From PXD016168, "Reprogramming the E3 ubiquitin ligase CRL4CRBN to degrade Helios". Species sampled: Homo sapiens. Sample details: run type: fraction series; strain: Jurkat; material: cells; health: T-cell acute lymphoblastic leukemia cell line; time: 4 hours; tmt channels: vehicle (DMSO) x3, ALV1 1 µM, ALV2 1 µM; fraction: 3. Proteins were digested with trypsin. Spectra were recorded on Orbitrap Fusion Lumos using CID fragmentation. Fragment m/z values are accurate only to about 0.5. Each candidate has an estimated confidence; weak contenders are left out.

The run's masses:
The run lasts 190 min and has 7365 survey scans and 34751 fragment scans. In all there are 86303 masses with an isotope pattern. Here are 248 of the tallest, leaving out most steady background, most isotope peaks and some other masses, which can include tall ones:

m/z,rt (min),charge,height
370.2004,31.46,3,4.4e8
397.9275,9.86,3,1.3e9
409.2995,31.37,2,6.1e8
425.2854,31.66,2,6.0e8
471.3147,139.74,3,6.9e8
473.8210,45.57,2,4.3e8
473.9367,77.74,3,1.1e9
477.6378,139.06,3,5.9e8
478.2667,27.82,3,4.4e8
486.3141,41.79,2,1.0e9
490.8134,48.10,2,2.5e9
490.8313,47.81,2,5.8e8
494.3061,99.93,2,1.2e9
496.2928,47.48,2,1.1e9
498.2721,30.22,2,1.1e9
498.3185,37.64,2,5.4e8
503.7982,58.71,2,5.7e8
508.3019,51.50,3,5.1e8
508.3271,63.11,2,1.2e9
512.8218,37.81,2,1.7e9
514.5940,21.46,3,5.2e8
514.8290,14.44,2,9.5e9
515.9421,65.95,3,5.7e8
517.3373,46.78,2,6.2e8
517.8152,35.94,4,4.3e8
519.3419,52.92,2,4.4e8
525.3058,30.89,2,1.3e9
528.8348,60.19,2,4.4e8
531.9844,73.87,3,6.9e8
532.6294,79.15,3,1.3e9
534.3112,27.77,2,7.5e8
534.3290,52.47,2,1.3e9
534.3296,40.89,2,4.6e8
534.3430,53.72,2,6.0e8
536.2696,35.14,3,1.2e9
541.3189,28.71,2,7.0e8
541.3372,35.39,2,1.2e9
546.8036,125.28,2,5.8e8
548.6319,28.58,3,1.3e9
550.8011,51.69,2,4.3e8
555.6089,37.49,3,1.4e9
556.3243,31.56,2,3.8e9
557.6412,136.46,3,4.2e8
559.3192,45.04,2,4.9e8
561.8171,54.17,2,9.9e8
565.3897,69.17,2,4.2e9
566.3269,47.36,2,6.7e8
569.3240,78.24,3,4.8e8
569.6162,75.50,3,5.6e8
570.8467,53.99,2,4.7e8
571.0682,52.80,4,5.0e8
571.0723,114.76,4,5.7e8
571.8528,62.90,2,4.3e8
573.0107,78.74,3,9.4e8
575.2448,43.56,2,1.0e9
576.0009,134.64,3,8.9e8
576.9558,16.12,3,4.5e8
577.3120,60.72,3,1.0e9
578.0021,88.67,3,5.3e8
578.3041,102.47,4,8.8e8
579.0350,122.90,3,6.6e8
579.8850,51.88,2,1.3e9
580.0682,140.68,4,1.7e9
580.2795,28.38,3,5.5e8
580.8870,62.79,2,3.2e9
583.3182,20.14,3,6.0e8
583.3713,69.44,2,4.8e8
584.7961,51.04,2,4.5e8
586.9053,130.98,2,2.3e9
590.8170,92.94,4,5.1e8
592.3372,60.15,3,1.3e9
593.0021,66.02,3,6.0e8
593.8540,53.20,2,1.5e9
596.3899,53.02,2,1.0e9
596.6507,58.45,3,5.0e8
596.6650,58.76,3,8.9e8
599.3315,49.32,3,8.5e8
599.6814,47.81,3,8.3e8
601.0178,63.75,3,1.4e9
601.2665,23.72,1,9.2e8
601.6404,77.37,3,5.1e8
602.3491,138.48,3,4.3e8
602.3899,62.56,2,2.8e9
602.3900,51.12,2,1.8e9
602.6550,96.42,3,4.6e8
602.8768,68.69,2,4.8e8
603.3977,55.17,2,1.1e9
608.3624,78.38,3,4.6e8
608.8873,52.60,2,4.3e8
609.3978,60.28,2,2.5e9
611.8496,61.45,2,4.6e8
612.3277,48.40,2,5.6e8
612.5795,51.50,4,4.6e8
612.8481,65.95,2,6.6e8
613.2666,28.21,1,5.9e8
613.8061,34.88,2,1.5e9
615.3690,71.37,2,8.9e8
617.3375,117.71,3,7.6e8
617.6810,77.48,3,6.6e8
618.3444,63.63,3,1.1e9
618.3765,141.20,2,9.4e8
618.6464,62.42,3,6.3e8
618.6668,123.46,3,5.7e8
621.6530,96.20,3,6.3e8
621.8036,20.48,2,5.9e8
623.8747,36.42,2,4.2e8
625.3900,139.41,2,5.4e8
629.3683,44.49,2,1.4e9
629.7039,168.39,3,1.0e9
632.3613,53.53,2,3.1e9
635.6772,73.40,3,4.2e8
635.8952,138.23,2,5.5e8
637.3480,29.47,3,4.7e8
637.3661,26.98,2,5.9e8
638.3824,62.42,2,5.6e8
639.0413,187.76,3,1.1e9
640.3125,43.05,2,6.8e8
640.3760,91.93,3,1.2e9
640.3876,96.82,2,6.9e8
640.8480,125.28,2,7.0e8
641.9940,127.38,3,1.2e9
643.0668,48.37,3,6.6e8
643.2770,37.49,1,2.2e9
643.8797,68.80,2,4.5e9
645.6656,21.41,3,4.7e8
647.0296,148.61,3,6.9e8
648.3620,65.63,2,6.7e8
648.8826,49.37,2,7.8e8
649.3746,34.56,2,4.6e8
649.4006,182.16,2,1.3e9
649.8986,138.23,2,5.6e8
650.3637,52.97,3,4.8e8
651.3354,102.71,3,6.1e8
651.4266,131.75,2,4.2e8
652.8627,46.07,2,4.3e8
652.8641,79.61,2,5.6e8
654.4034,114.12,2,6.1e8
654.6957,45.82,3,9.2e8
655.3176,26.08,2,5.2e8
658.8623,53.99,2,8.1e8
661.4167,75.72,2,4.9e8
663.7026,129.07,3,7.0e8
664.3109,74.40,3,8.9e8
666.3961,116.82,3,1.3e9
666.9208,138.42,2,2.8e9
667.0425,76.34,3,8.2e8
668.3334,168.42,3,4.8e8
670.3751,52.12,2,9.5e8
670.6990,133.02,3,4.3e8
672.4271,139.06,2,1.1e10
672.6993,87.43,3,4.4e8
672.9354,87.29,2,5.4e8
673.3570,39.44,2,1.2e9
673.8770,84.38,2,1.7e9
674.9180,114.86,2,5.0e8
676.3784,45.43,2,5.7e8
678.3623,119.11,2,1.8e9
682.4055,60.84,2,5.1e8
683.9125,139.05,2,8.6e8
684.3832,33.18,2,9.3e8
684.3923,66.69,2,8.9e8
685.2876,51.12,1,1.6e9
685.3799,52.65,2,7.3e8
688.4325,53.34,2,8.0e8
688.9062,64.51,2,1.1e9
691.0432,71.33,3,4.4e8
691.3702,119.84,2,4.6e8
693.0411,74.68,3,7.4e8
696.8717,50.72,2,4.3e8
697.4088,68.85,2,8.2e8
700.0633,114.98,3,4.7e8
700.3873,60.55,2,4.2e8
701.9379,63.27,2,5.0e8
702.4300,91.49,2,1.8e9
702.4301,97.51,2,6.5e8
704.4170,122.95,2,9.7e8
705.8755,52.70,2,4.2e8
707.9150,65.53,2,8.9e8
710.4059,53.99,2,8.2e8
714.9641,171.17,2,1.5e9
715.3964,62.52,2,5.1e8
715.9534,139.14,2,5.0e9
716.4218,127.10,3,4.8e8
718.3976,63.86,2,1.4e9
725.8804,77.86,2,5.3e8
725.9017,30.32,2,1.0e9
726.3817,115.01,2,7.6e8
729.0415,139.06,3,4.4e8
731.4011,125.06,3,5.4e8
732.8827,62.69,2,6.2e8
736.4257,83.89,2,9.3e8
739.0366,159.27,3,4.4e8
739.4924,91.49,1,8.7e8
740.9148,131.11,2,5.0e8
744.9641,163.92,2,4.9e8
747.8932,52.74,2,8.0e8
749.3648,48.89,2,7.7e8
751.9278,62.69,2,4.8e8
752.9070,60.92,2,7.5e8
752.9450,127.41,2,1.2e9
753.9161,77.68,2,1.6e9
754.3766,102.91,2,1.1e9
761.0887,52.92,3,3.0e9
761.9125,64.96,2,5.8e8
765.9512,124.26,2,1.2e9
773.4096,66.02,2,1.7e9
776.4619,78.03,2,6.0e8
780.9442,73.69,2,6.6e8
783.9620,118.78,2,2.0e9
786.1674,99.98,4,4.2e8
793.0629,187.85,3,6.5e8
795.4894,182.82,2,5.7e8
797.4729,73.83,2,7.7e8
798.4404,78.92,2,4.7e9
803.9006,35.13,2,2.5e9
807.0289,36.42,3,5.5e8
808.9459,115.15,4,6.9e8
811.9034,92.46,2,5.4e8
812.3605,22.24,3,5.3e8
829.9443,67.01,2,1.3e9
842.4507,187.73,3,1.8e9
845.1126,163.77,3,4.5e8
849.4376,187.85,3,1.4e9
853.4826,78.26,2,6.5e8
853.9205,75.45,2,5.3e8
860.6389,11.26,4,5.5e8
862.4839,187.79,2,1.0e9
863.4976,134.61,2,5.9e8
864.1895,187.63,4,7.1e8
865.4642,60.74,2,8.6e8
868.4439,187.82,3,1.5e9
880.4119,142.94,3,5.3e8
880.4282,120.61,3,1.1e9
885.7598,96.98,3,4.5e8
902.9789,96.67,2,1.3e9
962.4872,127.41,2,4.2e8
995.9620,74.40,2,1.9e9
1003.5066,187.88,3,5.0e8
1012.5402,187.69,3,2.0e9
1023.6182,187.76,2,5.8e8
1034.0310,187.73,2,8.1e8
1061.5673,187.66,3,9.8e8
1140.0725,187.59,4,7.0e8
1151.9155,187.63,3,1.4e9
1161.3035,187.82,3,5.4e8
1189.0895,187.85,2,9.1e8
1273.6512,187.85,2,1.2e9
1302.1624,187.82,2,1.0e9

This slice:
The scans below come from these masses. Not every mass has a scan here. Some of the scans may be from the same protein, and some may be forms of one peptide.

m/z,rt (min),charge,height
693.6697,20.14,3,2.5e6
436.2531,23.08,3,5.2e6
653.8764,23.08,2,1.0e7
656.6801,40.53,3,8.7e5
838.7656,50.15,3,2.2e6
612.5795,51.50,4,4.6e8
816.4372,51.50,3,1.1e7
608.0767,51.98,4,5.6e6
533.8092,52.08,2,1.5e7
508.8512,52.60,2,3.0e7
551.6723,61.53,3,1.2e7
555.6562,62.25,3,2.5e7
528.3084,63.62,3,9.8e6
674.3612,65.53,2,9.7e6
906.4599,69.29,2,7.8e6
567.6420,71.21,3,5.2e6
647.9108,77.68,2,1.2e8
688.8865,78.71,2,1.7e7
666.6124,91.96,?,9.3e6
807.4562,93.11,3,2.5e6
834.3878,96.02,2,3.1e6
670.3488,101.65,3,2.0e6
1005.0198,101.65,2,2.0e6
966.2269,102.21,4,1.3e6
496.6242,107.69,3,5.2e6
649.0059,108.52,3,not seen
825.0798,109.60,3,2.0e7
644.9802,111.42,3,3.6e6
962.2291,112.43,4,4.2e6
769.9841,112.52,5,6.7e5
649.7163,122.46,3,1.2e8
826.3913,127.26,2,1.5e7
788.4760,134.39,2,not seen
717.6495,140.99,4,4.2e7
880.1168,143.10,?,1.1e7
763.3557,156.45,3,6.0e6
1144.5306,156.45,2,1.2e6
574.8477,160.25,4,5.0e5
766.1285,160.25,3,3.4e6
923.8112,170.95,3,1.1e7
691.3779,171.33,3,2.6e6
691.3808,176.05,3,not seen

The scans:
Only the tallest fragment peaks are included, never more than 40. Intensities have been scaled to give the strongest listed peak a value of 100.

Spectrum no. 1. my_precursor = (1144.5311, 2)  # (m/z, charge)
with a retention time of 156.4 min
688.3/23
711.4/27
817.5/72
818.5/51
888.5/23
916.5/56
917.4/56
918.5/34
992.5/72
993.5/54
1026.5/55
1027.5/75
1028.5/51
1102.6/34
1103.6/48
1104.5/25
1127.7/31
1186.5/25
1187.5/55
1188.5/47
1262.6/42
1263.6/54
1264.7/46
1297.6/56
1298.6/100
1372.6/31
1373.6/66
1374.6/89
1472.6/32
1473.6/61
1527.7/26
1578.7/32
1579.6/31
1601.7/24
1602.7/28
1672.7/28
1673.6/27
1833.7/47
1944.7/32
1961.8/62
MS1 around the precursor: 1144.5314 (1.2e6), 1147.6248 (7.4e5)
Fragment annotation:
711.4  y5
1026.5  y8 +PMS
1186.5  y9 +C[Carbamidomethyl]
1372.6  y10 +W
688.3  b4
817.5  b5 +E
916.5  b6 +V
1102.6  b7 +W
1262.6  b8 +C[Carbamidomethyl]
1473.6  b10-17
888.5  a6
Match: [TMT6plex]-VQC[Carbamidomethyl]AEVWC[Carbamidomethyl]PMSPEFYR, probability 90%

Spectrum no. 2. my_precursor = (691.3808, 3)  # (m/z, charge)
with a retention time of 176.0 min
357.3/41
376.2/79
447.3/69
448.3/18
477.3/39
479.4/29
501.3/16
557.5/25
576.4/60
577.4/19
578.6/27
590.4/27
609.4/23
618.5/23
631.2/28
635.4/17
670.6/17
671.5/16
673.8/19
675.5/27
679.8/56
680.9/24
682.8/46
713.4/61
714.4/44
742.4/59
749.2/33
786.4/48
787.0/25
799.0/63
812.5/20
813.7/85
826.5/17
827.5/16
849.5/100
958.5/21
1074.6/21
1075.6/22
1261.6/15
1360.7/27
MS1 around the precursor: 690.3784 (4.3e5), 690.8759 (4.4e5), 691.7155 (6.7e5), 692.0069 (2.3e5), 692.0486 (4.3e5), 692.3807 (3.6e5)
Fragment annotation:
376.2  y1 +K[TMT6plex]
447.3  y2 +A
576.4  y3 +E
713.4  y4 +H
357.3  y4^2
812.5  y5 +V
742.4  y10^2
1074.6  b7
631.2  b8^2 +W
749.2  b10^2 +VH
813.7  b11^2 +E
479.4  b6-18^2
448.3  y2+i
577.4  y3+i
Match: [TMT6plex]-EETWLSVWVHEAK[TMT6plex], probability 99%

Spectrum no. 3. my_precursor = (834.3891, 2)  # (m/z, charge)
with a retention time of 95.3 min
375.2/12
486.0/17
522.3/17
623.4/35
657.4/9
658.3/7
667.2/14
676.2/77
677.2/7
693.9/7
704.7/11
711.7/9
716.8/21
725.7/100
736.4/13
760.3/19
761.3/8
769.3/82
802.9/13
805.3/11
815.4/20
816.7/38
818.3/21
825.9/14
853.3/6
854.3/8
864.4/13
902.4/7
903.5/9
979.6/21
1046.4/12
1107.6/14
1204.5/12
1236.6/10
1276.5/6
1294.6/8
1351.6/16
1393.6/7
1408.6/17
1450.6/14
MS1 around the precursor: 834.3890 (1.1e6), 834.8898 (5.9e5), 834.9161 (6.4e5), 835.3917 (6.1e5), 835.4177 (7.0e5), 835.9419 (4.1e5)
Fragment annotation:
853.3  y8
657.4  b3 +[TMT6plex]-YYT
815.4  b5 +SA
902.4  b6 +S
1046.4  a8
Match: [TMT6plex]-YYTSASGDEM[Oxidation]VSL, probability 70% or none of these, probability 30%

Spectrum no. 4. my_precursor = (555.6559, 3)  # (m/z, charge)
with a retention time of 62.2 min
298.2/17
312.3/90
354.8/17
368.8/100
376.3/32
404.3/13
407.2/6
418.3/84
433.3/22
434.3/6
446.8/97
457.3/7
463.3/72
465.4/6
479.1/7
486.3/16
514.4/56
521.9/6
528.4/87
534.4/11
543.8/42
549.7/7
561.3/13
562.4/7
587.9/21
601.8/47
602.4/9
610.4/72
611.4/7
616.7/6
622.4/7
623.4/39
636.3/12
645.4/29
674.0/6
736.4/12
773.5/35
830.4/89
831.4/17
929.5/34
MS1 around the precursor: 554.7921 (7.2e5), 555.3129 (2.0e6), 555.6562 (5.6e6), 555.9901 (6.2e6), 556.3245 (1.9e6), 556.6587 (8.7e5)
Fragment annotation:
376.3  y1 +K[TMT6plex]
463.3  y2 +S
610.4  y3 +F
773.5  y4 +Y
830.4  y5 +G
929.5  y6 +V
465.4  y6^2
521.9  y7^2 +I
486.3  b3 +[TMT6plex]-QGA
623.4  b4 +H
312.3  b4^2
736.4  b5 +I
368.8  b5^2
418.3  b6^2 +V
446.8  b7^2 +G
528.4  b8^2 +Y
601.8  b9^2 +F
636.3  b10-18^2
645.4  b10^2 or y10-18^2
549.7  prec-18^3
611.4  y3+i
831.4  y5+i
Match: [TMT6plex]-QGAHIVGYFSK[TMT6plex], probability 99%

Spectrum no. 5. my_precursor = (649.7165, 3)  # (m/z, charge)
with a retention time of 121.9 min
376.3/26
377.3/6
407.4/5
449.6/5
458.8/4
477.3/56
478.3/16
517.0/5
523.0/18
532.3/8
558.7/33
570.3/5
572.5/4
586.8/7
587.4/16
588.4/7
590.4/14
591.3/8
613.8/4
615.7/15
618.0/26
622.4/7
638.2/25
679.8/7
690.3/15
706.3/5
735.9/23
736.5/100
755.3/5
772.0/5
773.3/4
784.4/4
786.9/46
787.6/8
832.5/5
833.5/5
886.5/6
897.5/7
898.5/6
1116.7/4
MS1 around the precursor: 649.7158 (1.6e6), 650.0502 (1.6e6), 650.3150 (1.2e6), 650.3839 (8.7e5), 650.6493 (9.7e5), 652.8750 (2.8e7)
Fragment annotation: none
Match: no confident match

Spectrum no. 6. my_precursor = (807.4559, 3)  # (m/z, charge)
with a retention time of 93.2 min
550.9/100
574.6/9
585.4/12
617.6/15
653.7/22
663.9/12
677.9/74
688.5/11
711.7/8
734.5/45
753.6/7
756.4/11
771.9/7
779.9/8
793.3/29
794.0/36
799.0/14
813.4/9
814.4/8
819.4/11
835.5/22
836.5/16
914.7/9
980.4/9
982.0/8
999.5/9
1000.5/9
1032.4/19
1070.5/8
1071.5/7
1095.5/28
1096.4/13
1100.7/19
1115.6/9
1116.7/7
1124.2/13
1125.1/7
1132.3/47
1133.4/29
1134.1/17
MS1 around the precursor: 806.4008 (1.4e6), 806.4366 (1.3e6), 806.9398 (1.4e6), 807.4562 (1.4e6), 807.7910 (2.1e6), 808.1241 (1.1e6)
Fragment annotation:
835.5  y7
653.7  y9^2 +LK[TMT6plex]
753.6  y11^2 +AE
982.0  y15^2
1032.4  y16^2 +T
688.5  b4
1115.6  b8
980.4  b13^2
1095.5  b15^2 +TE
914.7  b12-18^2
836.5  y7+i
1116.7  b8+i
Match: [TMT6plex]-QTTQINAELK[TMT6plex]PYITEGR, probability 99%

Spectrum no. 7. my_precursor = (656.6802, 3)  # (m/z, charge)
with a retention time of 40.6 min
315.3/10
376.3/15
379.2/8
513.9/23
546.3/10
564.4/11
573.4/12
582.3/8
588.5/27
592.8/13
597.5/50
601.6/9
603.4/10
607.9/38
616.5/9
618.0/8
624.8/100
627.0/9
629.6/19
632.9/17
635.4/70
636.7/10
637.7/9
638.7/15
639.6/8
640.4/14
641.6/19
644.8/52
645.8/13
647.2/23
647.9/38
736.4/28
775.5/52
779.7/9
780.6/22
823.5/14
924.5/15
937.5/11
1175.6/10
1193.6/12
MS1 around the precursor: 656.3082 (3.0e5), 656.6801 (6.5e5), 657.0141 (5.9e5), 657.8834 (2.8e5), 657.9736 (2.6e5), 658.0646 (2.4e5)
Fragment annotation:
736.4  y6
823.5  y7 +S
924.5  y8 +T
1193.6  y11 +PTA
597.5  y11^2
546.3  b3 +[TMT6plex]-TSQ
647.2  b4 +T
775.5  b5 +Q
573.4  b9^2
1175.6  y11-18
588.5  y11-18^2
513.9  b8-18^2
564.4  b9-18^2
607.9  b10-18^2
Match: [TMT6plex]-TSQTQPTATSPLTSYR, probability 90%

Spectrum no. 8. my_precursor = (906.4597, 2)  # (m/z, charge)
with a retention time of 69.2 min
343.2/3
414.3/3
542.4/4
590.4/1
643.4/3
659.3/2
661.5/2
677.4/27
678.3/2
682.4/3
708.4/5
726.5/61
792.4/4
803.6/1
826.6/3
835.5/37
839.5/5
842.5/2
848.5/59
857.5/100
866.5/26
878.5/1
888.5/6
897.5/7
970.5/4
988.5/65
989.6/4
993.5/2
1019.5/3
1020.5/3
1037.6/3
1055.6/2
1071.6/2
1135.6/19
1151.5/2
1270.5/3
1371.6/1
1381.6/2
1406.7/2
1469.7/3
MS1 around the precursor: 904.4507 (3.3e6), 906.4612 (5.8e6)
Fragment annotation:
590.4  y6
677.4  y7 +S
792.4  y8 +D
988.5  y10 +PV
1270.5  y12 +TT[Phospho]
1469.7  y14 +AQ
343.2  b1 +[TMT6plex]-L
414.3  b2 +A
542.4  b3 +Q
643.4  b4 +T
1020.5  b7 +T[Phospho]PV
1135.6  b8 +D
1406.7  b11 +SAL
659.3  y7-18
970.5  y10-18
1071.6  y11-98
1151.5  y11-18
1371.6  y14-98
726.5  b5-98
1037.6  b8-98
857.5  prec-98^2
897.5  prec-18^2
678.3  y7+i
989.6  y10+i
Match: [TMT6plex]-LAQTT[Phospho]PVDSALGSSR, probability 99%

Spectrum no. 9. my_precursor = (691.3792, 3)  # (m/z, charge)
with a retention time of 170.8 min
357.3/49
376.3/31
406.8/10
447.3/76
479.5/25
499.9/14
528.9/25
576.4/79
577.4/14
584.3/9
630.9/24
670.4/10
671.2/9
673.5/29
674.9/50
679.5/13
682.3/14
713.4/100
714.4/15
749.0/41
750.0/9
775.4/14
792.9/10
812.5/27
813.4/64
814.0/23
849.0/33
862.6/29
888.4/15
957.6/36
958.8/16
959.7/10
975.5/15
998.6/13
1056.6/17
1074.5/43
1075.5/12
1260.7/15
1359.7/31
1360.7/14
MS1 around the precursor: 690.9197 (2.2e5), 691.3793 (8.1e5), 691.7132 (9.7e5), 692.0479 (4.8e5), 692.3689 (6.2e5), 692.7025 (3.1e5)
Same precursor as scan 2, but 5 min earlier. Recurring here: scan 2's b10^2, b11^2, y1, y2, y3, y4, y4^2 and y5.
Fragment annotation:
376.3  y1 +K[TMT6plex]
447.3  y2 +A
576.4  y3 +E
713.4  y4 +H
357.3  y4^2
812.5  y5 +V
406.8  y5^2
998.6  y6 +W
499.9  y6^2
792.9  y11^2
775.4  b4
888.4  b5 +L
975.5  b6 +S
1074.5  b7 +V
1260.7  b8 +W
630.9  b8^2
1359.7  b9 +V
749.0  b10^2 +H
813.4  b11^2 +E
849.0  b12^2 +A
479.5  b6-18^2
1056.6  b7-18
528.9  b7-18^2 or y11^3
577.4  y3+i
714.4  y4+i
1075.5  b7+i
1360.7  b9+i
Match: [TMT6plex]-EETWLSVWVHEAK[TMT6plex], probability 99%

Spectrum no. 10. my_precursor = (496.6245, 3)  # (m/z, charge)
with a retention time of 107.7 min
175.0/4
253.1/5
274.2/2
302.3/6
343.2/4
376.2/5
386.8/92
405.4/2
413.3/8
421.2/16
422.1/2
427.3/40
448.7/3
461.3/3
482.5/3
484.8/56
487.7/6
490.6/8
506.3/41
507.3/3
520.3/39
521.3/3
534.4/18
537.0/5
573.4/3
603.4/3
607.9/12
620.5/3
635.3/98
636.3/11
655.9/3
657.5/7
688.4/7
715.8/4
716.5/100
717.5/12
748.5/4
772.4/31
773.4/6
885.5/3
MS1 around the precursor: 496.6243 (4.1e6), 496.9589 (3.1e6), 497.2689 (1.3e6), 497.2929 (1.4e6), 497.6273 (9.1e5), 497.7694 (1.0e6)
Fragment annotation:
175.0  y1 +R
274.2  y2 +V
421.2  y3 +F
520.3  y4 +V
635.3  y5 +D
772.4  y6 +H
386.8  y6^2
885.5  y7 +L
573.4  y9^2 +YP
343.2  b1 +[TMT6plex]-I
506.3  b2 +Y
603.4  b3 +P
716.5  b4 +L
427.3  b5^2 +H
484.8  b6^2 +D
534.4  b7^2 +V
607.9  b8^2 +F
657.5  b9^2 +V
688.4  a4
422.1  y3+i
507.3  b2+i
521.3  y4+i
636.3  y5+i
717.5  b4+i
773.4  y6+i
Match: [TMT6plex]-IYPLHDVFVR, probability 99%

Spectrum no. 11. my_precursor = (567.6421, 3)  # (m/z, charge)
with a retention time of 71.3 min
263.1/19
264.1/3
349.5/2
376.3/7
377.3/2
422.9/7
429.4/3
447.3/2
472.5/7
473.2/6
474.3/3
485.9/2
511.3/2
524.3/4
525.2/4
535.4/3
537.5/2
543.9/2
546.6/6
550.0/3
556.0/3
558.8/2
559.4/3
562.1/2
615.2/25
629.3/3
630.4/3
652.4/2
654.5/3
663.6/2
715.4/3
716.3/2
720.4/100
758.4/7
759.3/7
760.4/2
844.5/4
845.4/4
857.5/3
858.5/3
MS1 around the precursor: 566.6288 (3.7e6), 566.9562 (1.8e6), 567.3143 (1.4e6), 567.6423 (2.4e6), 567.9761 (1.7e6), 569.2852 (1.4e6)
Fragment annotation:
263.1  y2 +PM[Oxidation]
376.3  y3 +L
629.3  y5 +RP
758.4  y6 +E
857.5  y7 +V
429.4  y7^2
715.4  b5
844.5  b6 +E
615.2  b9^2 +VER
720.4  b11^2 +PL
Match: [TMT6plex]-EAATLEVERPLPM[Oxidation], probability 99%

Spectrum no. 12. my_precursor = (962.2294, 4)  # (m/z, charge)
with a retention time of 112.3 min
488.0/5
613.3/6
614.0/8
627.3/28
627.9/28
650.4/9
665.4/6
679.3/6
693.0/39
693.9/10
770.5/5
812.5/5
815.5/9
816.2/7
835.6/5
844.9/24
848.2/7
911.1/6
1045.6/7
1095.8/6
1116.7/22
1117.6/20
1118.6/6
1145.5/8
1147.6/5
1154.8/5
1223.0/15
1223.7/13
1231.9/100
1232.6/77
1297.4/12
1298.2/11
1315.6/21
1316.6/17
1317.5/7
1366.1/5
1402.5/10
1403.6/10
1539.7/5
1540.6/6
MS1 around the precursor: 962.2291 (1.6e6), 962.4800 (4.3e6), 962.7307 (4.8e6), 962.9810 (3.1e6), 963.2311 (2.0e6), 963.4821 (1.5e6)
Fragment annotation:
1315.6  y12
1402.5  y13 +S
1539.7  y14 +H
770.5  y14^2
1147.6  y23^2
1231.9  y25^2 +PA
1297.4  y26^2 +M
911.1  y27^3 +H
650.4  b3 +[Acetyl]-SYK[TMT6plex]
488.0  b6^2 +PNL
1045.6  b7 +A
1116.7  b8 +A
627.3  b9^2 +H
693.0  b10^2 +M
848.2  b14^2
815.5  b22^3 or y25-18^3
1316.6  y12+i
1403.6  y13+i
Match: [Acetyl]-SYK[TMT6plex]PNLAAHMPAAALNAAGSVHSPSTSMATSSQYR, probability 90%

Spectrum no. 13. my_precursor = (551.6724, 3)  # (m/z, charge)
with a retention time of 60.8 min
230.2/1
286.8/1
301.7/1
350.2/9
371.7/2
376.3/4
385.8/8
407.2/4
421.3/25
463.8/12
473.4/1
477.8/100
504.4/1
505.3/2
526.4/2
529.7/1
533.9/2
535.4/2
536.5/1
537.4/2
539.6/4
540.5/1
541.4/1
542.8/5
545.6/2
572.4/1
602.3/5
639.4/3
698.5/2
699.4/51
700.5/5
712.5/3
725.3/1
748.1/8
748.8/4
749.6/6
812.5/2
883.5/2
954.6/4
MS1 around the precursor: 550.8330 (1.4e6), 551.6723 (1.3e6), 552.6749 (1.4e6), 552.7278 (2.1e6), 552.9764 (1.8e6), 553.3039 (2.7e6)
Fragment annotation:
376.3  y1 +K[TMT6plex]
602.3  y3 +LL
699.4  y4 +P
350.2  y4^2
812.5  y5 +L
407.2  y5^2
883.5  y6 +A
385.8  b5^2
421.3  b6^2 +A
954.6  b7 +L
477.8  b7^2
526.4  b8^2 +P
545.6  prec-18^3
700.5  y4+i
Match: [TMT6plex]-QEAPDALPLLK[TMT6plex], probability 99%

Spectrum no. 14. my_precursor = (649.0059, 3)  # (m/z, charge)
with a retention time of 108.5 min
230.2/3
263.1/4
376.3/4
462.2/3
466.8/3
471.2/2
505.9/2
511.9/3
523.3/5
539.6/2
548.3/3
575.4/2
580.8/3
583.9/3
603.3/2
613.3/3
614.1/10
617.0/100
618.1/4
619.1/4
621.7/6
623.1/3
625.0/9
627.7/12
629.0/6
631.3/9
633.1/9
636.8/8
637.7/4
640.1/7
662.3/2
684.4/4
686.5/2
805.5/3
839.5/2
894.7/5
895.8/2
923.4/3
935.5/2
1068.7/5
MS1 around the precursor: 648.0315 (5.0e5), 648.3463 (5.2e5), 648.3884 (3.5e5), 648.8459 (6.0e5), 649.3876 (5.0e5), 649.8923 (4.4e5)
Fragment annotation:
376.3  y1 +K[TMT6plex]
548.3  y3 +DG
923.4  y6 +PMF
462.2  y6^2
505.9  y7^2 +S
935.5  b6
511.9  b7^2 +S
617.0  b9-18^2
Match: [TMT6plex]-M[Oxidation]AIM[Oxidation]VQSPMFDGK[TMT6plex], probability 90%

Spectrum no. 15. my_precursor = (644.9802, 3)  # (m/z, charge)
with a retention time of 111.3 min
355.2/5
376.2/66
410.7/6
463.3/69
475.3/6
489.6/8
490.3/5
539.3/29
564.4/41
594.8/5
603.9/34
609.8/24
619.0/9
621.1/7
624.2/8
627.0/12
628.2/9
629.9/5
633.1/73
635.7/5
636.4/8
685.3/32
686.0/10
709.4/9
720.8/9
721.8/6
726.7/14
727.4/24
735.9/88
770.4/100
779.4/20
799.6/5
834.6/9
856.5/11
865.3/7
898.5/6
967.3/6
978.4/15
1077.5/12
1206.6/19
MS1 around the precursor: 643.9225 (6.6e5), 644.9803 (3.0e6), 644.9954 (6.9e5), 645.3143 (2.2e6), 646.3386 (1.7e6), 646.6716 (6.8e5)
Fragment annotation: none
Match: unidentified

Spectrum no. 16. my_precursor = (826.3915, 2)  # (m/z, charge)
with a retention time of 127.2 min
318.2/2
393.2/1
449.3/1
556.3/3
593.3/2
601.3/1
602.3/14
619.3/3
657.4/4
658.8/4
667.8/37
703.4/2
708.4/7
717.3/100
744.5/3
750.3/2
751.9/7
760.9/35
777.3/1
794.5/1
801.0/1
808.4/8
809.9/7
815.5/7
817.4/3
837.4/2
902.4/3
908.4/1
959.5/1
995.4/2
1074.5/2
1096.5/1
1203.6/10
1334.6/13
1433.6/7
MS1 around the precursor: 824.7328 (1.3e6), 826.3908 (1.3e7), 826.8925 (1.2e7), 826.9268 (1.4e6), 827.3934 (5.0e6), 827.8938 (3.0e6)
Fragment annotation:
318.2  y3 +VSL
449.3  y4 +M
837.4  y8
393.2  b1 +[TMT6plex]-Y
556.3  b2 +Y
657.4  b3 +T
744.5  b4 +S
815.5  b5 +A
902.4  b6 +S
959.5  b7 +G
1074.5  b8 +D
1203.6  b9 +E
1334.6  b10 +M
1433.6  b11 +V
817.4  prec-18^2
Match: [TMT6plex]-YYTSASGDEMVSL, probability 99%

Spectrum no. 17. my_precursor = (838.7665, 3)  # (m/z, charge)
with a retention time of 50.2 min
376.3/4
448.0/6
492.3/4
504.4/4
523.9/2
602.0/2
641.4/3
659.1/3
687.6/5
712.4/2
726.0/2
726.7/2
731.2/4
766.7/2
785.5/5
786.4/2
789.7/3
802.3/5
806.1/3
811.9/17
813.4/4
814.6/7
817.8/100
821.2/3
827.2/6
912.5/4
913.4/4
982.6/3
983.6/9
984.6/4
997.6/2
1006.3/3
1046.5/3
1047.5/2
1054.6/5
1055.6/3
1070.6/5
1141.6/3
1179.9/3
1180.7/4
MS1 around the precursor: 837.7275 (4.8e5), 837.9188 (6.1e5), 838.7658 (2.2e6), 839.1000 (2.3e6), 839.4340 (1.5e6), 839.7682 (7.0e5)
Fragment annotation:
376.3  y1 +K[TMT6plex]
504.4  y2 +Q
641.4  y3 +H
785.5  y5 +GS
1046.5  y7 +NM[Oxidation]
659.1  y11^2
687.6  y12^2 +G
712.4  b4
813.4  b5 +T
912.5  b6 +V
1054.6  b8 +AA
1141.6  b9 +S
983.6  y18^2 or b7
786.4  y5+i
1047.5  y7+i
1055.6  b8+i
Match: [TMT6plex]-AFTYTVAASGGGGVNM[Oxidation]GSHQK[TMT6plex], probability 99%

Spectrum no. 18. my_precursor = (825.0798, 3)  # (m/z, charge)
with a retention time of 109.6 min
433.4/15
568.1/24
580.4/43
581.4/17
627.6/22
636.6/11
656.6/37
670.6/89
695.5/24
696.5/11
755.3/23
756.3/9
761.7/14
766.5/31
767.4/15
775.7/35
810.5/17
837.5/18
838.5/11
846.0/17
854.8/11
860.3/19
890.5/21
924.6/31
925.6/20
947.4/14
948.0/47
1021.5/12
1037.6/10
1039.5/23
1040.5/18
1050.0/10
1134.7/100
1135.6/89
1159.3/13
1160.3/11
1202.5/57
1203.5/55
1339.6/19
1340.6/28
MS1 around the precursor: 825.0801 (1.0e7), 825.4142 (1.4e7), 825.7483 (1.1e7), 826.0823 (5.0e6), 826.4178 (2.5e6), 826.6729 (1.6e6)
Fragment annotation:
433.4  y2 +GK[TMT6plex]
580.4  y3 +F
695.5  y4 +D
766.5  y5 +A
837.5  y6 +A
924.6  y7 +S
1037.6  y8 +L
1134.7  y9 +P
568.1  y9^2
636.6  y10^2 +H
860.3  y14^2
755.3  b4
1039.5  b7 +NLG
1202.5  b8 +Y
1339.6  b9 +H
670.6  b9^2
775.7  b11^2 +PL
854.8  b13^2 +SA
947.4  b15^2 +AD
1050.0  b17^2 +FG
581.4  y3+i
696.5  y4+i
756.3  b4+i
767.4  y5+i
838.5  y6+i
925.6  y7+i
1040.5  b7+i
1135.6  y9+i
Match: [TMT6plex]-SYC[Carbamidomethyl]DNLGYHPLSAADFGK[TMT6plex], probability 99%

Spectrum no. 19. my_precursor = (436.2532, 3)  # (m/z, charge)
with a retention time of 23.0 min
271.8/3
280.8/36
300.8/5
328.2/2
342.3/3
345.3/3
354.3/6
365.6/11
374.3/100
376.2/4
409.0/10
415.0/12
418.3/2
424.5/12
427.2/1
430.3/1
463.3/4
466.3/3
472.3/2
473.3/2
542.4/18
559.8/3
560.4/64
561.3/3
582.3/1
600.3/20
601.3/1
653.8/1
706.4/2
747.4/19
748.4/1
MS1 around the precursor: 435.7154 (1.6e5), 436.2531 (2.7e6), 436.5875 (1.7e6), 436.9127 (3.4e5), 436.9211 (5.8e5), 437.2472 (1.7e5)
Fragment annotation:
376.2  y1 +K[TMT6plex]
463.3  y2 +S
560.4  y3 +P
280.8  y3^2
354.3  y4^2 +M[Oxidation]
472.3  b2 +[TMT6plex]-LE
600.3  b3 +Q
747.4  b4 +M[Oxidation]
374.3  b4^2
466.3  b6^2 +PS
542.4  y3-18
345.3  y4-18^2
365.6  b4-18^2 or b4-17^2
561.3  y3+i
601.3  b3+i
748.4  b4+i
Match: [TMT6plex]-LEQM[Oxidation]PSK[TMT6plex], probability 99%

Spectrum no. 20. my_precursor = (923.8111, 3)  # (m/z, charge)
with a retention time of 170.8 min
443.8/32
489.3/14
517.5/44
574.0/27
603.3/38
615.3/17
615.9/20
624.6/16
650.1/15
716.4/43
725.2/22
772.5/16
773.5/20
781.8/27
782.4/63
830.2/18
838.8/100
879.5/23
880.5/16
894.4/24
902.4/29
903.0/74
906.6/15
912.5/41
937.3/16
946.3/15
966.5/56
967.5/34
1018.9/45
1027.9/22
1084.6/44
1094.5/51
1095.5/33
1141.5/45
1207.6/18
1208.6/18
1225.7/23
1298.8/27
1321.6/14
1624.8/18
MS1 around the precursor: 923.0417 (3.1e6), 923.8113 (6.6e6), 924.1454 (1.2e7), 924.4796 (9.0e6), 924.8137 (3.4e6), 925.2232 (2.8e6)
Fragment annotation:
489.3  y4
603.3  y5 +N
716.4  y6 +L
879.5  y7 +Y
966.5  y8 +S
1094.5  y9 +Q
1207.6  y10 +L
1321.6  y11 +N
772.5  b4
443.8  b5^2 +N
517.5  b6^2 +F
574.0  b7^2 +L
624.6  b8^2 +T
725.2  b10^2 +SN
781.8  b11^2 +N
838.8  b12^2 +L
902.4  b13^2 +Q
946.3  b14^2 +S
1027.9  b15^2 +Y
1141.5  b17^2 +LN
880.5  y7+i
967.5  y8+i
1095.5  y9+i
Match: [TMT6plex]-LEYHNFLTSNNLQSYLNSVQR, probability 99%

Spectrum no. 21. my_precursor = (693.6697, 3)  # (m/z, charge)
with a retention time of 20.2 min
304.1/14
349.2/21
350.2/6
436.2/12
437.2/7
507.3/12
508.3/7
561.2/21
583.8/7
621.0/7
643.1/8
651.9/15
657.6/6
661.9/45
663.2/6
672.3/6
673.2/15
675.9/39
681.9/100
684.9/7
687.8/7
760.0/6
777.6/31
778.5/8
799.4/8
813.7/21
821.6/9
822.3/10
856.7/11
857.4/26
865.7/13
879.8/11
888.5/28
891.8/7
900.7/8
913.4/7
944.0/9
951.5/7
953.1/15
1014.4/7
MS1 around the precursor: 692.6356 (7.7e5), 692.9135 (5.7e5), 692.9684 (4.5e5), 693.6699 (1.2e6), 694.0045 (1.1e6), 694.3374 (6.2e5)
Fragment annotation:
304.1  y2 +ER
561.2  y5 +GAE
799.4  y7 +TH
913.4  y8 +N
1014.4  y9 +T
651.9  y12^2 +SSN
777.6  b5
951.5  b7 +SS
583.8  b9^2 +NT
760.0  b12^2 +NTH
888.5  b15^2 +GAE
953.1  b16^2 +E
944.0  b16-18^2
687.8  prec-18^3
778.5  b5+i
Match: [TMT6plex]-VYGIDSSNTNTHGAEER, probability 99%

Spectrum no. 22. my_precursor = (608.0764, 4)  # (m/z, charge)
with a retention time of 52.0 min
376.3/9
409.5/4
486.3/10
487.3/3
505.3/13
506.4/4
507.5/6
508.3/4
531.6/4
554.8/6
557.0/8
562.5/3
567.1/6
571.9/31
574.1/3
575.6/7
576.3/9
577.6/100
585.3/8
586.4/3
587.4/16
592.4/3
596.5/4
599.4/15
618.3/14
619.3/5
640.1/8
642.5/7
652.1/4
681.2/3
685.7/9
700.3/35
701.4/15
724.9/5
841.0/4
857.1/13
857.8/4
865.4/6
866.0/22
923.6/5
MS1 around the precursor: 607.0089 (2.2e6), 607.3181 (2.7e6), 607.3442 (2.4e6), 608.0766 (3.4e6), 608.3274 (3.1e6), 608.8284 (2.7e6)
Fragment annotation:
376.3  y1 +K[TMT6plex]
505.3  y2 +E
618.3  y3 +L
640.1  y9^2
724.9  y11^2 +GL
865.4  y14^2 +PD[Dehydrated]S
577.6  y14^3
486.3  b4
585.3  b5 +V
700.3  b6 +D
576.3  b11^2
857.1  b16^2
571.9  b16^3
685.7  b19^3 +VLE
506.4  y2+i
586.4  b5+i
619.3  y3+i
701.4  b6+i
Match: [TMT6plex]-GGAAVDPD[Dehydrated]SGLEHSAHVLEK[TMT6plex], probability 60% or [TMT6plex]-GGAAVDPDS[Dehydrated]GLEHSAHVLEK[TMT6plex], probability 30% or none of these, probability 10%

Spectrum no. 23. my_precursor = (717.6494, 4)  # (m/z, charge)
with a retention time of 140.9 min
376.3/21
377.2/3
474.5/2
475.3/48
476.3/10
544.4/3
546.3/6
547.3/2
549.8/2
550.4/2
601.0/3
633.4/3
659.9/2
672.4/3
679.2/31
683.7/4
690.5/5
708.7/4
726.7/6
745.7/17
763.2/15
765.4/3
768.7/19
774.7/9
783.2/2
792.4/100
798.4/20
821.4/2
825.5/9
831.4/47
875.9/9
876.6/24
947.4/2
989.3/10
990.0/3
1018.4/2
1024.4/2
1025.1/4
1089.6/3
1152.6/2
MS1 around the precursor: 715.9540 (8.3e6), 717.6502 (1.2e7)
Fragment annotation:
376.3  y1 +K[TMT6plex]
475.3  y2 +V
546.3  y3 +A
633.4  y4 +S
690.5  y5 +G
679.2  b11^2
763.2  b13^2 +PA
875.9  b15^2 +PE
989.3  b17^2 +PE
1089.6  b19^2 +AE
377.2  y1+i
476.3  y2+i
547.3  y3+i
Match: [TMT6plex]-GDFGPTLGLLRPAPEPEAEGSAVK[TMT6plex] with an M+1 precursor, probability 99%

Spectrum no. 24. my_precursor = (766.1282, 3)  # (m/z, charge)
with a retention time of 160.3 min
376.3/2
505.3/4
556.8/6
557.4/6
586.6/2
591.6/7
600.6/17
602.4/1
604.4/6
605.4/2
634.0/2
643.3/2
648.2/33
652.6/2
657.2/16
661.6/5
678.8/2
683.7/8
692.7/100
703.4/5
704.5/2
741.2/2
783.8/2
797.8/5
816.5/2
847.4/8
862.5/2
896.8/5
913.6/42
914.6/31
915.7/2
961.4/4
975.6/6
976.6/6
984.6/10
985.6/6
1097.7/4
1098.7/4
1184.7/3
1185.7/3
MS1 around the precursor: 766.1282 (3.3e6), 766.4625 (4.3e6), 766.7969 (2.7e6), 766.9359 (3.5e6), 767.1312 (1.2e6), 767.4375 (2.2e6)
Fragment annotation:
376.3  y1 +K[TMT6plex]
505.3  y2 +E
604.4  y3 +V
703.4  y4 +V
816.5  y5 +I
913.6  y6 +P
984.6  y7 +A
1097.7  y8 +L
1184.7  y9 +S
661.6  y10^2 +H
862.5  b6
975.6  b7 +I
556.8  b8^2 +H
600.6  b9^2 +S
657.2  b10^2 +L
692.7  b11^2 +A
847.4  b14^2 +PIV
652.6  y10-18^2
648.2  b10-18^2
605.4  y3+i
704.5  y4+i
914.6  y6+i
985.6  y7+i
1185.7  y9+i
Match: [TMT6plex]-ALSTPYIHSLAPIVVEK[TMT6plex], probability 99%

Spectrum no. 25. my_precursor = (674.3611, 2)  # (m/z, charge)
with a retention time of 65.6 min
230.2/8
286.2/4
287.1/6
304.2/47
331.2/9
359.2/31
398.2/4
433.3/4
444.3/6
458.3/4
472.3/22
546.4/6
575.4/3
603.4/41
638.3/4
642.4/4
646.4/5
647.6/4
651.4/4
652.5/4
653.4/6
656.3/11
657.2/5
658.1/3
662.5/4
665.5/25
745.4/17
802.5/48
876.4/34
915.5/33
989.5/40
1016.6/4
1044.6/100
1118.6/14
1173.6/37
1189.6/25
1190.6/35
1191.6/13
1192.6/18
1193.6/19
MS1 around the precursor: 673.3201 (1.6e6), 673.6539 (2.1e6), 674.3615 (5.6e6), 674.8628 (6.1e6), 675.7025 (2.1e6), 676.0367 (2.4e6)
Fragment annotation:
304.2  y2 +ER
433.3  y3 +E
546.4  y4 +L
745.4  y6 +AQ
876.4  y7 +M
989.5  y8 +I
359.2  b1 +[TMT6plex]-E
472.3  b2 +I
603.4  b3 +M
802.5  b5 +AQ
915.5  b6 +L
1044.6  b7 +E
1173.6  b8 +E
286.2  y2-18
287.1  y2-17
331.2  a1
444.3  a2
575.4  a3
646.4  a4
1016.6  a7
656.3  y5-18 or b4-18
665.5  prec-18^2
Match: [TMT6plex]-EIMAQLEER, probability 99%

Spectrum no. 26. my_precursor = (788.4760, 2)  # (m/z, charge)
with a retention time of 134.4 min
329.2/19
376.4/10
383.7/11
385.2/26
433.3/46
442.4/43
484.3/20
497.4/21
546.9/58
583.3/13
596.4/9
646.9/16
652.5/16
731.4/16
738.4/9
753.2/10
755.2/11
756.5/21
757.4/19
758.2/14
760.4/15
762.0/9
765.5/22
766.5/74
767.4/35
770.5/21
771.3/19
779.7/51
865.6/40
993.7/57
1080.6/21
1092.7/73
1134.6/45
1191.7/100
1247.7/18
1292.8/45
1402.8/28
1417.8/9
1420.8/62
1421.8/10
Fragment annotation:
385.2  y3 +TQH
484.3  y4 +V
583.3  y5 +V
1134.6  y10
1247.7  y11 +L
329.2  b1 +[TMT6plex]-V
442.4  b2 +L
652.5  b4 +PL
766.5  b5 +N
865.6  b6 +V
993.7  b7 +Q
1092.7  b8 +V
1191.7  b9 +V
1292.8  b10 +T
1420.8  b11 +Q
1402.8  b11-18
779.7  prec-18^2
767.4  b5+i
1421.8  b11+i
Match: [TMT6plex]-VLPLNVQVVTQH, probability 99%

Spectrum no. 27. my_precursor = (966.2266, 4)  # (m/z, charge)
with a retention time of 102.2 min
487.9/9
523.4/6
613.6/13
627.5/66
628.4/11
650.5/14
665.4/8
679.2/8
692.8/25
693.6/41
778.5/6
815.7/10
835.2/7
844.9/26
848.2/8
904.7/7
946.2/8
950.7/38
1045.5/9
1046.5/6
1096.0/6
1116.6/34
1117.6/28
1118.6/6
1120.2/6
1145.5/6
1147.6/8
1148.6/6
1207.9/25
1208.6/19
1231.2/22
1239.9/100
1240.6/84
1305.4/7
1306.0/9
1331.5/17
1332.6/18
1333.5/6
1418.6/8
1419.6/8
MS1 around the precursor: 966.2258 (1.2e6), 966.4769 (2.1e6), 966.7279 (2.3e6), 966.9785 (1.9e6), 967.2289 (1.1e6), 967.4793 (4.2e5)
Relative to scan 12, this peptide measures about 15.99 Da heavier. The peaks in common include that scan's b3, b6^2, b7, b8, b9^2, b10^2 and b14^2. Moved by the same mass, divided by the ion's charge: scan 12's y12 to 1331.5, y13 to 1418.6, y14^2 to 778.5, y25^2 to 1239.9.
Fragment annotation:
1147.6  y10
1331.5  y12 +PS
1418.6  y13 +S
778.5  y14^2 +H
1120.2  y22^2
1239.9  y25^2 +PAA
650.5  b3 +[Acetyl]-SYK[TMT6plex]
487.9  b6^2 +PNL
1045.5  b7 +A
523.4  b7^2
1116.6  b8 +A
627.5  b9^2 +H
692.8  b10^2 +M
848.2  b14^2
904.7  b15^2 +L
665.4  b17^3 +NA
815.7  b22^3
1306.0  b24-18^2 or b24-17^2
1117.6  b8+i
1148.6  y10+i
1332.6  y12+i
1419.6  y13+i
Match: [Acetyl]-SYK[TMT6plex]PNLAAHMPAAALNAAGSVHSPSTSM[Oxidation]ATSSQYR, probability 90%

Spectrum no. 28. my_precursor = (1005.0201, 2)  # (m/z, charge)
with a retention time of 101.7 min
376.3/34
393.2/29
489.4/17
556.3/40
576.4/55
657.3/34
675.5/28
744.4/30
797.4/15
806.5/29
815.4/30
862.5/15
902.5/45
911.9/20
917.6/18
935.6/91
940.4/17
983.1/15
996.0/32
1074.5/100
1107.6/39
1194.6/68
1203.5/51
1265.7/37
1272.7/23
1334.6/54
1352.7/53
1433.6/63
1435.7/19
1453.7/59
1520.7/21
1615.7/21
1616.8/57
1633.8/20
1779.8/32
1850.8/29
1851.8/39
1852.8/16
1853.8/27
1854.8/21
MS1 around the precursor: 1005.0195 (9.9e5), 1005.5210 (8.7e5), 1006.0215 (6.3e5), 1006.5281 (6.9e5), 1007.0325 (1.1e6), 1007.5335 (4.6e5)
Relative to scan 16, the neutral mass is about 357.26 Da heavier. Recurring here: scan 16's b3, b4, b5, b6, b8, b9, b10 and b11. Shifted by that mass: scan 16's y3 to 675.5 (y4 here), y4 to 806.5 (y5 here), y8 to 1194.6 (y9 here).
Fragment annotation:
376.3  y1 +K[TMT6plex]
489.4  y2 +L
576.4  y3 +S
675.5  y4 +V
806.5  y5 +M
935.6  y6 +E
1107.6  y8 +GD
1194.6  y9 +S
1265.7  y10 +A
1352.7  y11 +S
1453.7  y12 +T
1616.8  y13 +Y
393.2  b1 +[TMT6plex]-Y
556.3  b2 +Y
657.3  b3 +T
744.4  b4 +S
815.4  b5 +A
902.5  b6 +S
1074.5  b8 +GD
1203.5  b9 +E
1334.6  b10 +M
1433.6  b11 +V
1520.7  b12 +S
1633.8  b13 +L
917.6  y6-18
1435.7  y12-18
797.4  b5-18
1615.7  b13-18
996.0  prec-18^2
Match: [TMT6plex]-YYTSASGDEMVSLK[TMT6plex], probability 99%

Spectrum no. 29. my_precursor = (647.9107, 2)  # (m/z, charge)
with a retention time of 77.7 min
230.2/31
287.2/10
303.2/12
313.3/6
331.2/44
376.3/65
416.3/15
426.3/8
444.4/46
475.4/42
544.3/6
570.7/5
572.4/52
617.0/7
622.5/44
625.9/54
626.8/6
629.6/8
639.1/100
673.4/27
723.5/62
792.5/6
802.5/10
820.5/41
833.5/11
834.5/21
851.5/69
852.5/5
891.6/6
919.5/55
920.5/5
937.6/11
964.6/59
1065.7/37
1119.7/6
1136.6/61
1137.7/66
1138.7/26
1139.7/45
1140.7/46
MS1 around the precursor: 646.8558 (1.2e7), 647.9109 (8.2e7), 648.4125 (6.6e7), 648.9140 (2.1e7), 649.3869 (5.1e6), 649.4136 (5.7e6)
Fragment annotation:
376.3  y1 +K[TMT6plex]
475.4  y2 +V
622.5  y3 +F
723.5  y4 +T
851.5  y5 +Q
964.6  y6 +I
331.2  b1 +[TMT6plex]-T
444.4  b2 +I
572.4  b3 +Q
673.4  b4 +T
820.5  b5 +F
919.5  b6 +V
833.5  y5-18
834.5  y5-17
426.3  b2-18
802.5  b5-18
303.2  a1
416.3  a2
544.3  a3
792.5  a5
891.6  a6
639.1  prec-18^2
852.5  y5+i
920.5  b6+i
Match: [TMT6plex]-TIQTFVK[TMT6plex], probability 99%

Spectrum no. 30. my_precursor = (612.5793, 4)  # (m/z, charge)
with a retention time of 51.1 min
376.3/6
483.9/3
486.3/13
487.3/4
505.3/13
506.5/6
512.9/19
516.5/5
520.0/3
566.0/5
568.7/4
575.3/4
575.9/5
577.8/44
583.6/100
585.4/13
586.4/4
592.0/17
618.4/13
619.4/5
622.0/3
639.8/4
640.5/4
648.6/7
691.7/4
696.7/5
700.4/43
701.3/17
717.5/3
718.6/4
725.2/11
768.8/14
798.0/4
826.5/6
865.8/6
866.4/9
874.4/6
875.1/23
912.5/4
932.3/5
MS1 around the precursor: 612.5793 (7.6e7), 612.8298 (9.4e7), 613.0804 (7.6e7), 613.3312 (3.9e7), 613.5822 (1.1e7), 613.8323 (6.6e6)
Fragment annotation:
376.3  y1 +K[TMT6plex]
505.3  y2 +E
618.4  y3 +L
717.5  y4 +V
575.3  y8^2
639.8  y9^2 +E
725.2  y11^2 +GL
768.8  y12^2 +S
512.9  y12^3
874.4  y14^2 +PD
583.6  y14^3
486.3  b4
700.4  b6 +VD
912.5  b8 +PD
718.6  b13^2
866.4  b16^2 +SAH
577.8  b16^3
585.4  b5 or b11^2
506.5  y2+i
619.4  y3+i
701.3  b6+i
Match: [TMT6plex]-GGAAVDPDSGLEHSAHVLEK[TMT6plex], probability 99%

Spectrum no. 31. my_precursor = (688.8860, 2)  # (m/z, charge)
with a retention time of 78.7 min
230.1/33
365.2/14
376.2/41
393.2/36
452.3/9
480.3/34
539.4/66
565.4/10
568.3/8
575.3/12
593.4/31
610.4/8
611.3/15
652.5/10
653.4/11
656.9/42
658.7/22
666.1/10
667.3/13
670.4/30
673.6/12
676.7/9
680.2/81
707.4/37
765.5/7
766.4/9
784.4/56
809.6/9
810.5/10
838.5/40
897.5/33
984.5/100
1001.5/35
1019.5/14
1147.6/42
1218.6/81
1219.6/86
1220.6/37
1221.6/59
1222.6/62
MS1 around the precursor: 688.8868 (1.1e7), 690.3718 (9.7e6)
Fragment annotation:
376.2  y1 +K[TMT6plex]
539.4  y2 +Y
670.4  y3 +M
784.4  y4 +N
897.5  y5 +L
984.5  y6 +S
393.2  b1 +[TMT6plex]-Y
480.3  b2 +S
593.4  b3 +L
707.4  b4 +N
838.5  b5 +M
1001.5  b6 +Y
653.4  y3-17
766.4  y4-18
575.3  b3-18
365.2  a1
452.3  a2
565.4  a3
810.5  a5
680.2  prec-18^2
Match: [TMT6plex]-YSLNMYK[TMT6plex], probability 99%

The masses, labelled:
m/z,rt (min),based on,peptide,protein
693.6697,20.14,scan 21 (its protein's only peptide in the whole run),[TMT6plex]-VYGIDSSNTNTHGAEER,METTL25 (rests on one peptide)
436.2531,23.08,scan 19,[TMT6plex]-LEQM[Oxidation]PSK[TMT6plex],PARP1
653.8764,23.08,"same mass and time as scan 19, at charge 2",[TMT6plex]-LEQM[Oxidation]PSK[TMT6plex],PARP1
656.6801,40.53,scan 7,[TMT6plex]-TSQTQPTATSPLTSYR,RASAL3
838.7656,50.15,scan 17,[TMT6plex]-AFTYTVAASGGGGVNM[Oxidation]GSHQK[TMT6plex],ADD3
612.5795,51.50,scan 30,[TMT6plex]-GGAAVDPDSGLEHSAHVLEK[TMT6plex],PARP1
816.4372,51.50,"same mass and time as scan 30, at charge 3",[TMT6plex]-GGAAVDPDSGLEHSAHVLEK[TMT6plex],PARP1
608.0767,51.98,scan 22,[TMT6plex]-GGAAVDPD[Dehydrated]SGLEHSAHVLEK[TMT6plex] (site uncertain),PARP1
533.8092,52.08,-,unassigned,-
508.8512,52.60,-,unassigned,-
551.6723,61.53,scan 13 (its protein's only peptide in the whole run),[TMT6plex]-QEAPDALPLLK[TMT6plex],ARL11 (rests on one peptide)
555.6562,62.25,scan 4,[TMT6plex]-QGAHIVGYFSK[TMT6plex],KAT8
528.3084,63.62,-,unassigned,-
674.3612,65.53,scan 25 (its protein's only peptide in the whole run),[TMT6plex]-EIMAQLEER,RC3H1 (rests on one peptide)
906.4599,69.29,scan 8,[TMT6plex]-LAQTT[Phospho]PVDSALGSSR,RFX7
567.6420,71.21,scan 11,[TMT6plex]-EAATLEVERPLPM[Oxidation],HDGF
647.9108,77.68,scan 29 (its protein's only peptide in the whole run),[TMT6plex]-TIQTFVK[TMT6plex],PHF23 (rests on one peptide)
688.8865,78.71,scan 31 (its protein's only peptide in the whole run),[TMT6plex]-YSLNMYK[TMT6plex],BCOR (rests on one peptide)
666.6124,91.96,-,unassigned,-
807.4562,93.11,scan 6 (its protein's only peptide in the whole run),[TMT6plex]-QTTQINAELK[TMT6plex]PYITEGR,OXNAD1 (rests on one peptide)
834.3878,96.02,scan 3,[TMT6plex]-YYTSASGDEM[Oxidation]VSL (uncertain),"HSP90AA1, if the peptide is right"
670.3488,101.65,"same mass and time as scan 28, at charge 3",[TMT6plex]-YYTSASGDEMVSLK[TMT6plex],HSP90AA1
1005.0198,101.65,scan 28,[TMT6plex]-YYTSASGDEMVSLK[TMT6plex],HSP90AA1
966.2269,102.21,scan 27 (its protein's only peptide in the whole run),[Acetyl]-SYK[TMT6plex]PNLAAHMPAAALNAAGSVHSPSTSM[Oxidation]ATSSQYR,CDK2AP1 (rests on one peptide)
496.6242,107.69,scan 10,[TMT6plex]-IYPLHDVFVR,RPS3A
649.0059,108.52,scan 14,[TMT6plex]-M[Oxidation]AIM[Oxidation]VQSPMFDGK[TMT6plex],PARP1
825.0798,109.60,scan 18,[TMT6plex]-SYC[Carbamidomethyl]DNLGYHPLSAADFGK[TMT6plex],RFX7
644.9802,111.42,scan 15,unassigned,-
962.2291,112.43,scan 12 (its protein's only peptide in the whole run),[Acetyl]-SYK[TMT6plex]PNLAAHMPAAALNAAGSVHSPSTSMATSSQYR,CDK2AP1 (rests on one peptide)
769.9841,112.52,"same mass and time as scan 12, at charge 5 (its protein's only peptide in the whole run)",[Acetyl]-SYK[TMT6plex]PNLAAHMPAAALNAAGSVHSPSTSMATSSQYR,CDK2AP1 (rests on one peptide)
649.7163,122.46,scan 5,unassigned,-
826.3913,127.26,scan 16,[TMT6plex]-YYTSASGDEMVSL,HSP90AA1
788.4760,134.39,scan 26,[TMT6plex]-VLPLNVQVVTQH,RFX7
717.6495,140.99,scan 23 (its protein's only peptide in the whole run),[TMT6plex]-GDFGPTLGLLRPAPEPEAEGSAVK[TMT6plex] with an M+1 precursor,MEF2D (rests on one peptide)
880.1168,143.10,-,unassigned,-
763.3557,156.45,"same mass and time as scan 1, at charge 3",[TMT6plex]-VQC[Carbamidomethyl]AEVWC[Carbamidomethyl]PMSPEFYR,ERCC3
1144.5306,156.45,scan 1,[TMT6plex]-VQC[Carbamidomethyl]AEVWC[Carbamidomethyl]PMSPEFYR,ERCC3
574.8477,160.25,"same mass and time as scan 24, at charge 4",[TMT6plex]-ALSTPYIHSLAPIVVEK[TMT6plex],HEATR5B
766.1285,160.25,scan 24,[TMT6plex]-ALSTPYIHSLAPIVVEK[TMT6plex],HEATR5B
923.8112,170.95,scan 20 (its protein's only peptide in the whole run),[TMT6plex]-LEYHNFLTSNNLQSYLNSVQR,NUP42 (rests on one peptide)
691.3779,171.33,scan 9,[TMT6plex]-EETWLSVWVHEAK[TMT6plex],RASAL3
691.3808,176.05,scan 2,[TMT6plex]-EETWLSVWVHEAK[TMT6plex],RASAL3

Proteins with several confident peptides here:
- Scans 2, 7 and 9: 2 peptides of RAS protein activator like-3 (RASAL3, Q86YV0). These scans cover residues 9-24 and 302-314 of its 1011 residues.
- Scans 8, 18 and 26: 3 peptides of DNA-binding protein RFX7 (RFX7, Q2KHR2). These scans cover residues 135-152, 390-401 and 984-998 of its 1460 residues.
- Scans 14, 19, 22 and 30: 3 peptides of Poly [ADP-ribose] polymerase 1 (PARP1, P09874). These scans cover residues 35-47, 529-548 and 601-607 of its 1014 residues.
- Scans 16 and 28: 2 peptides of Heat shock protein HSP 90-alpha (HSP90AA1, P07900). These scans cover residues 465-478 of its 732 residues. Scan 3 may belong here too.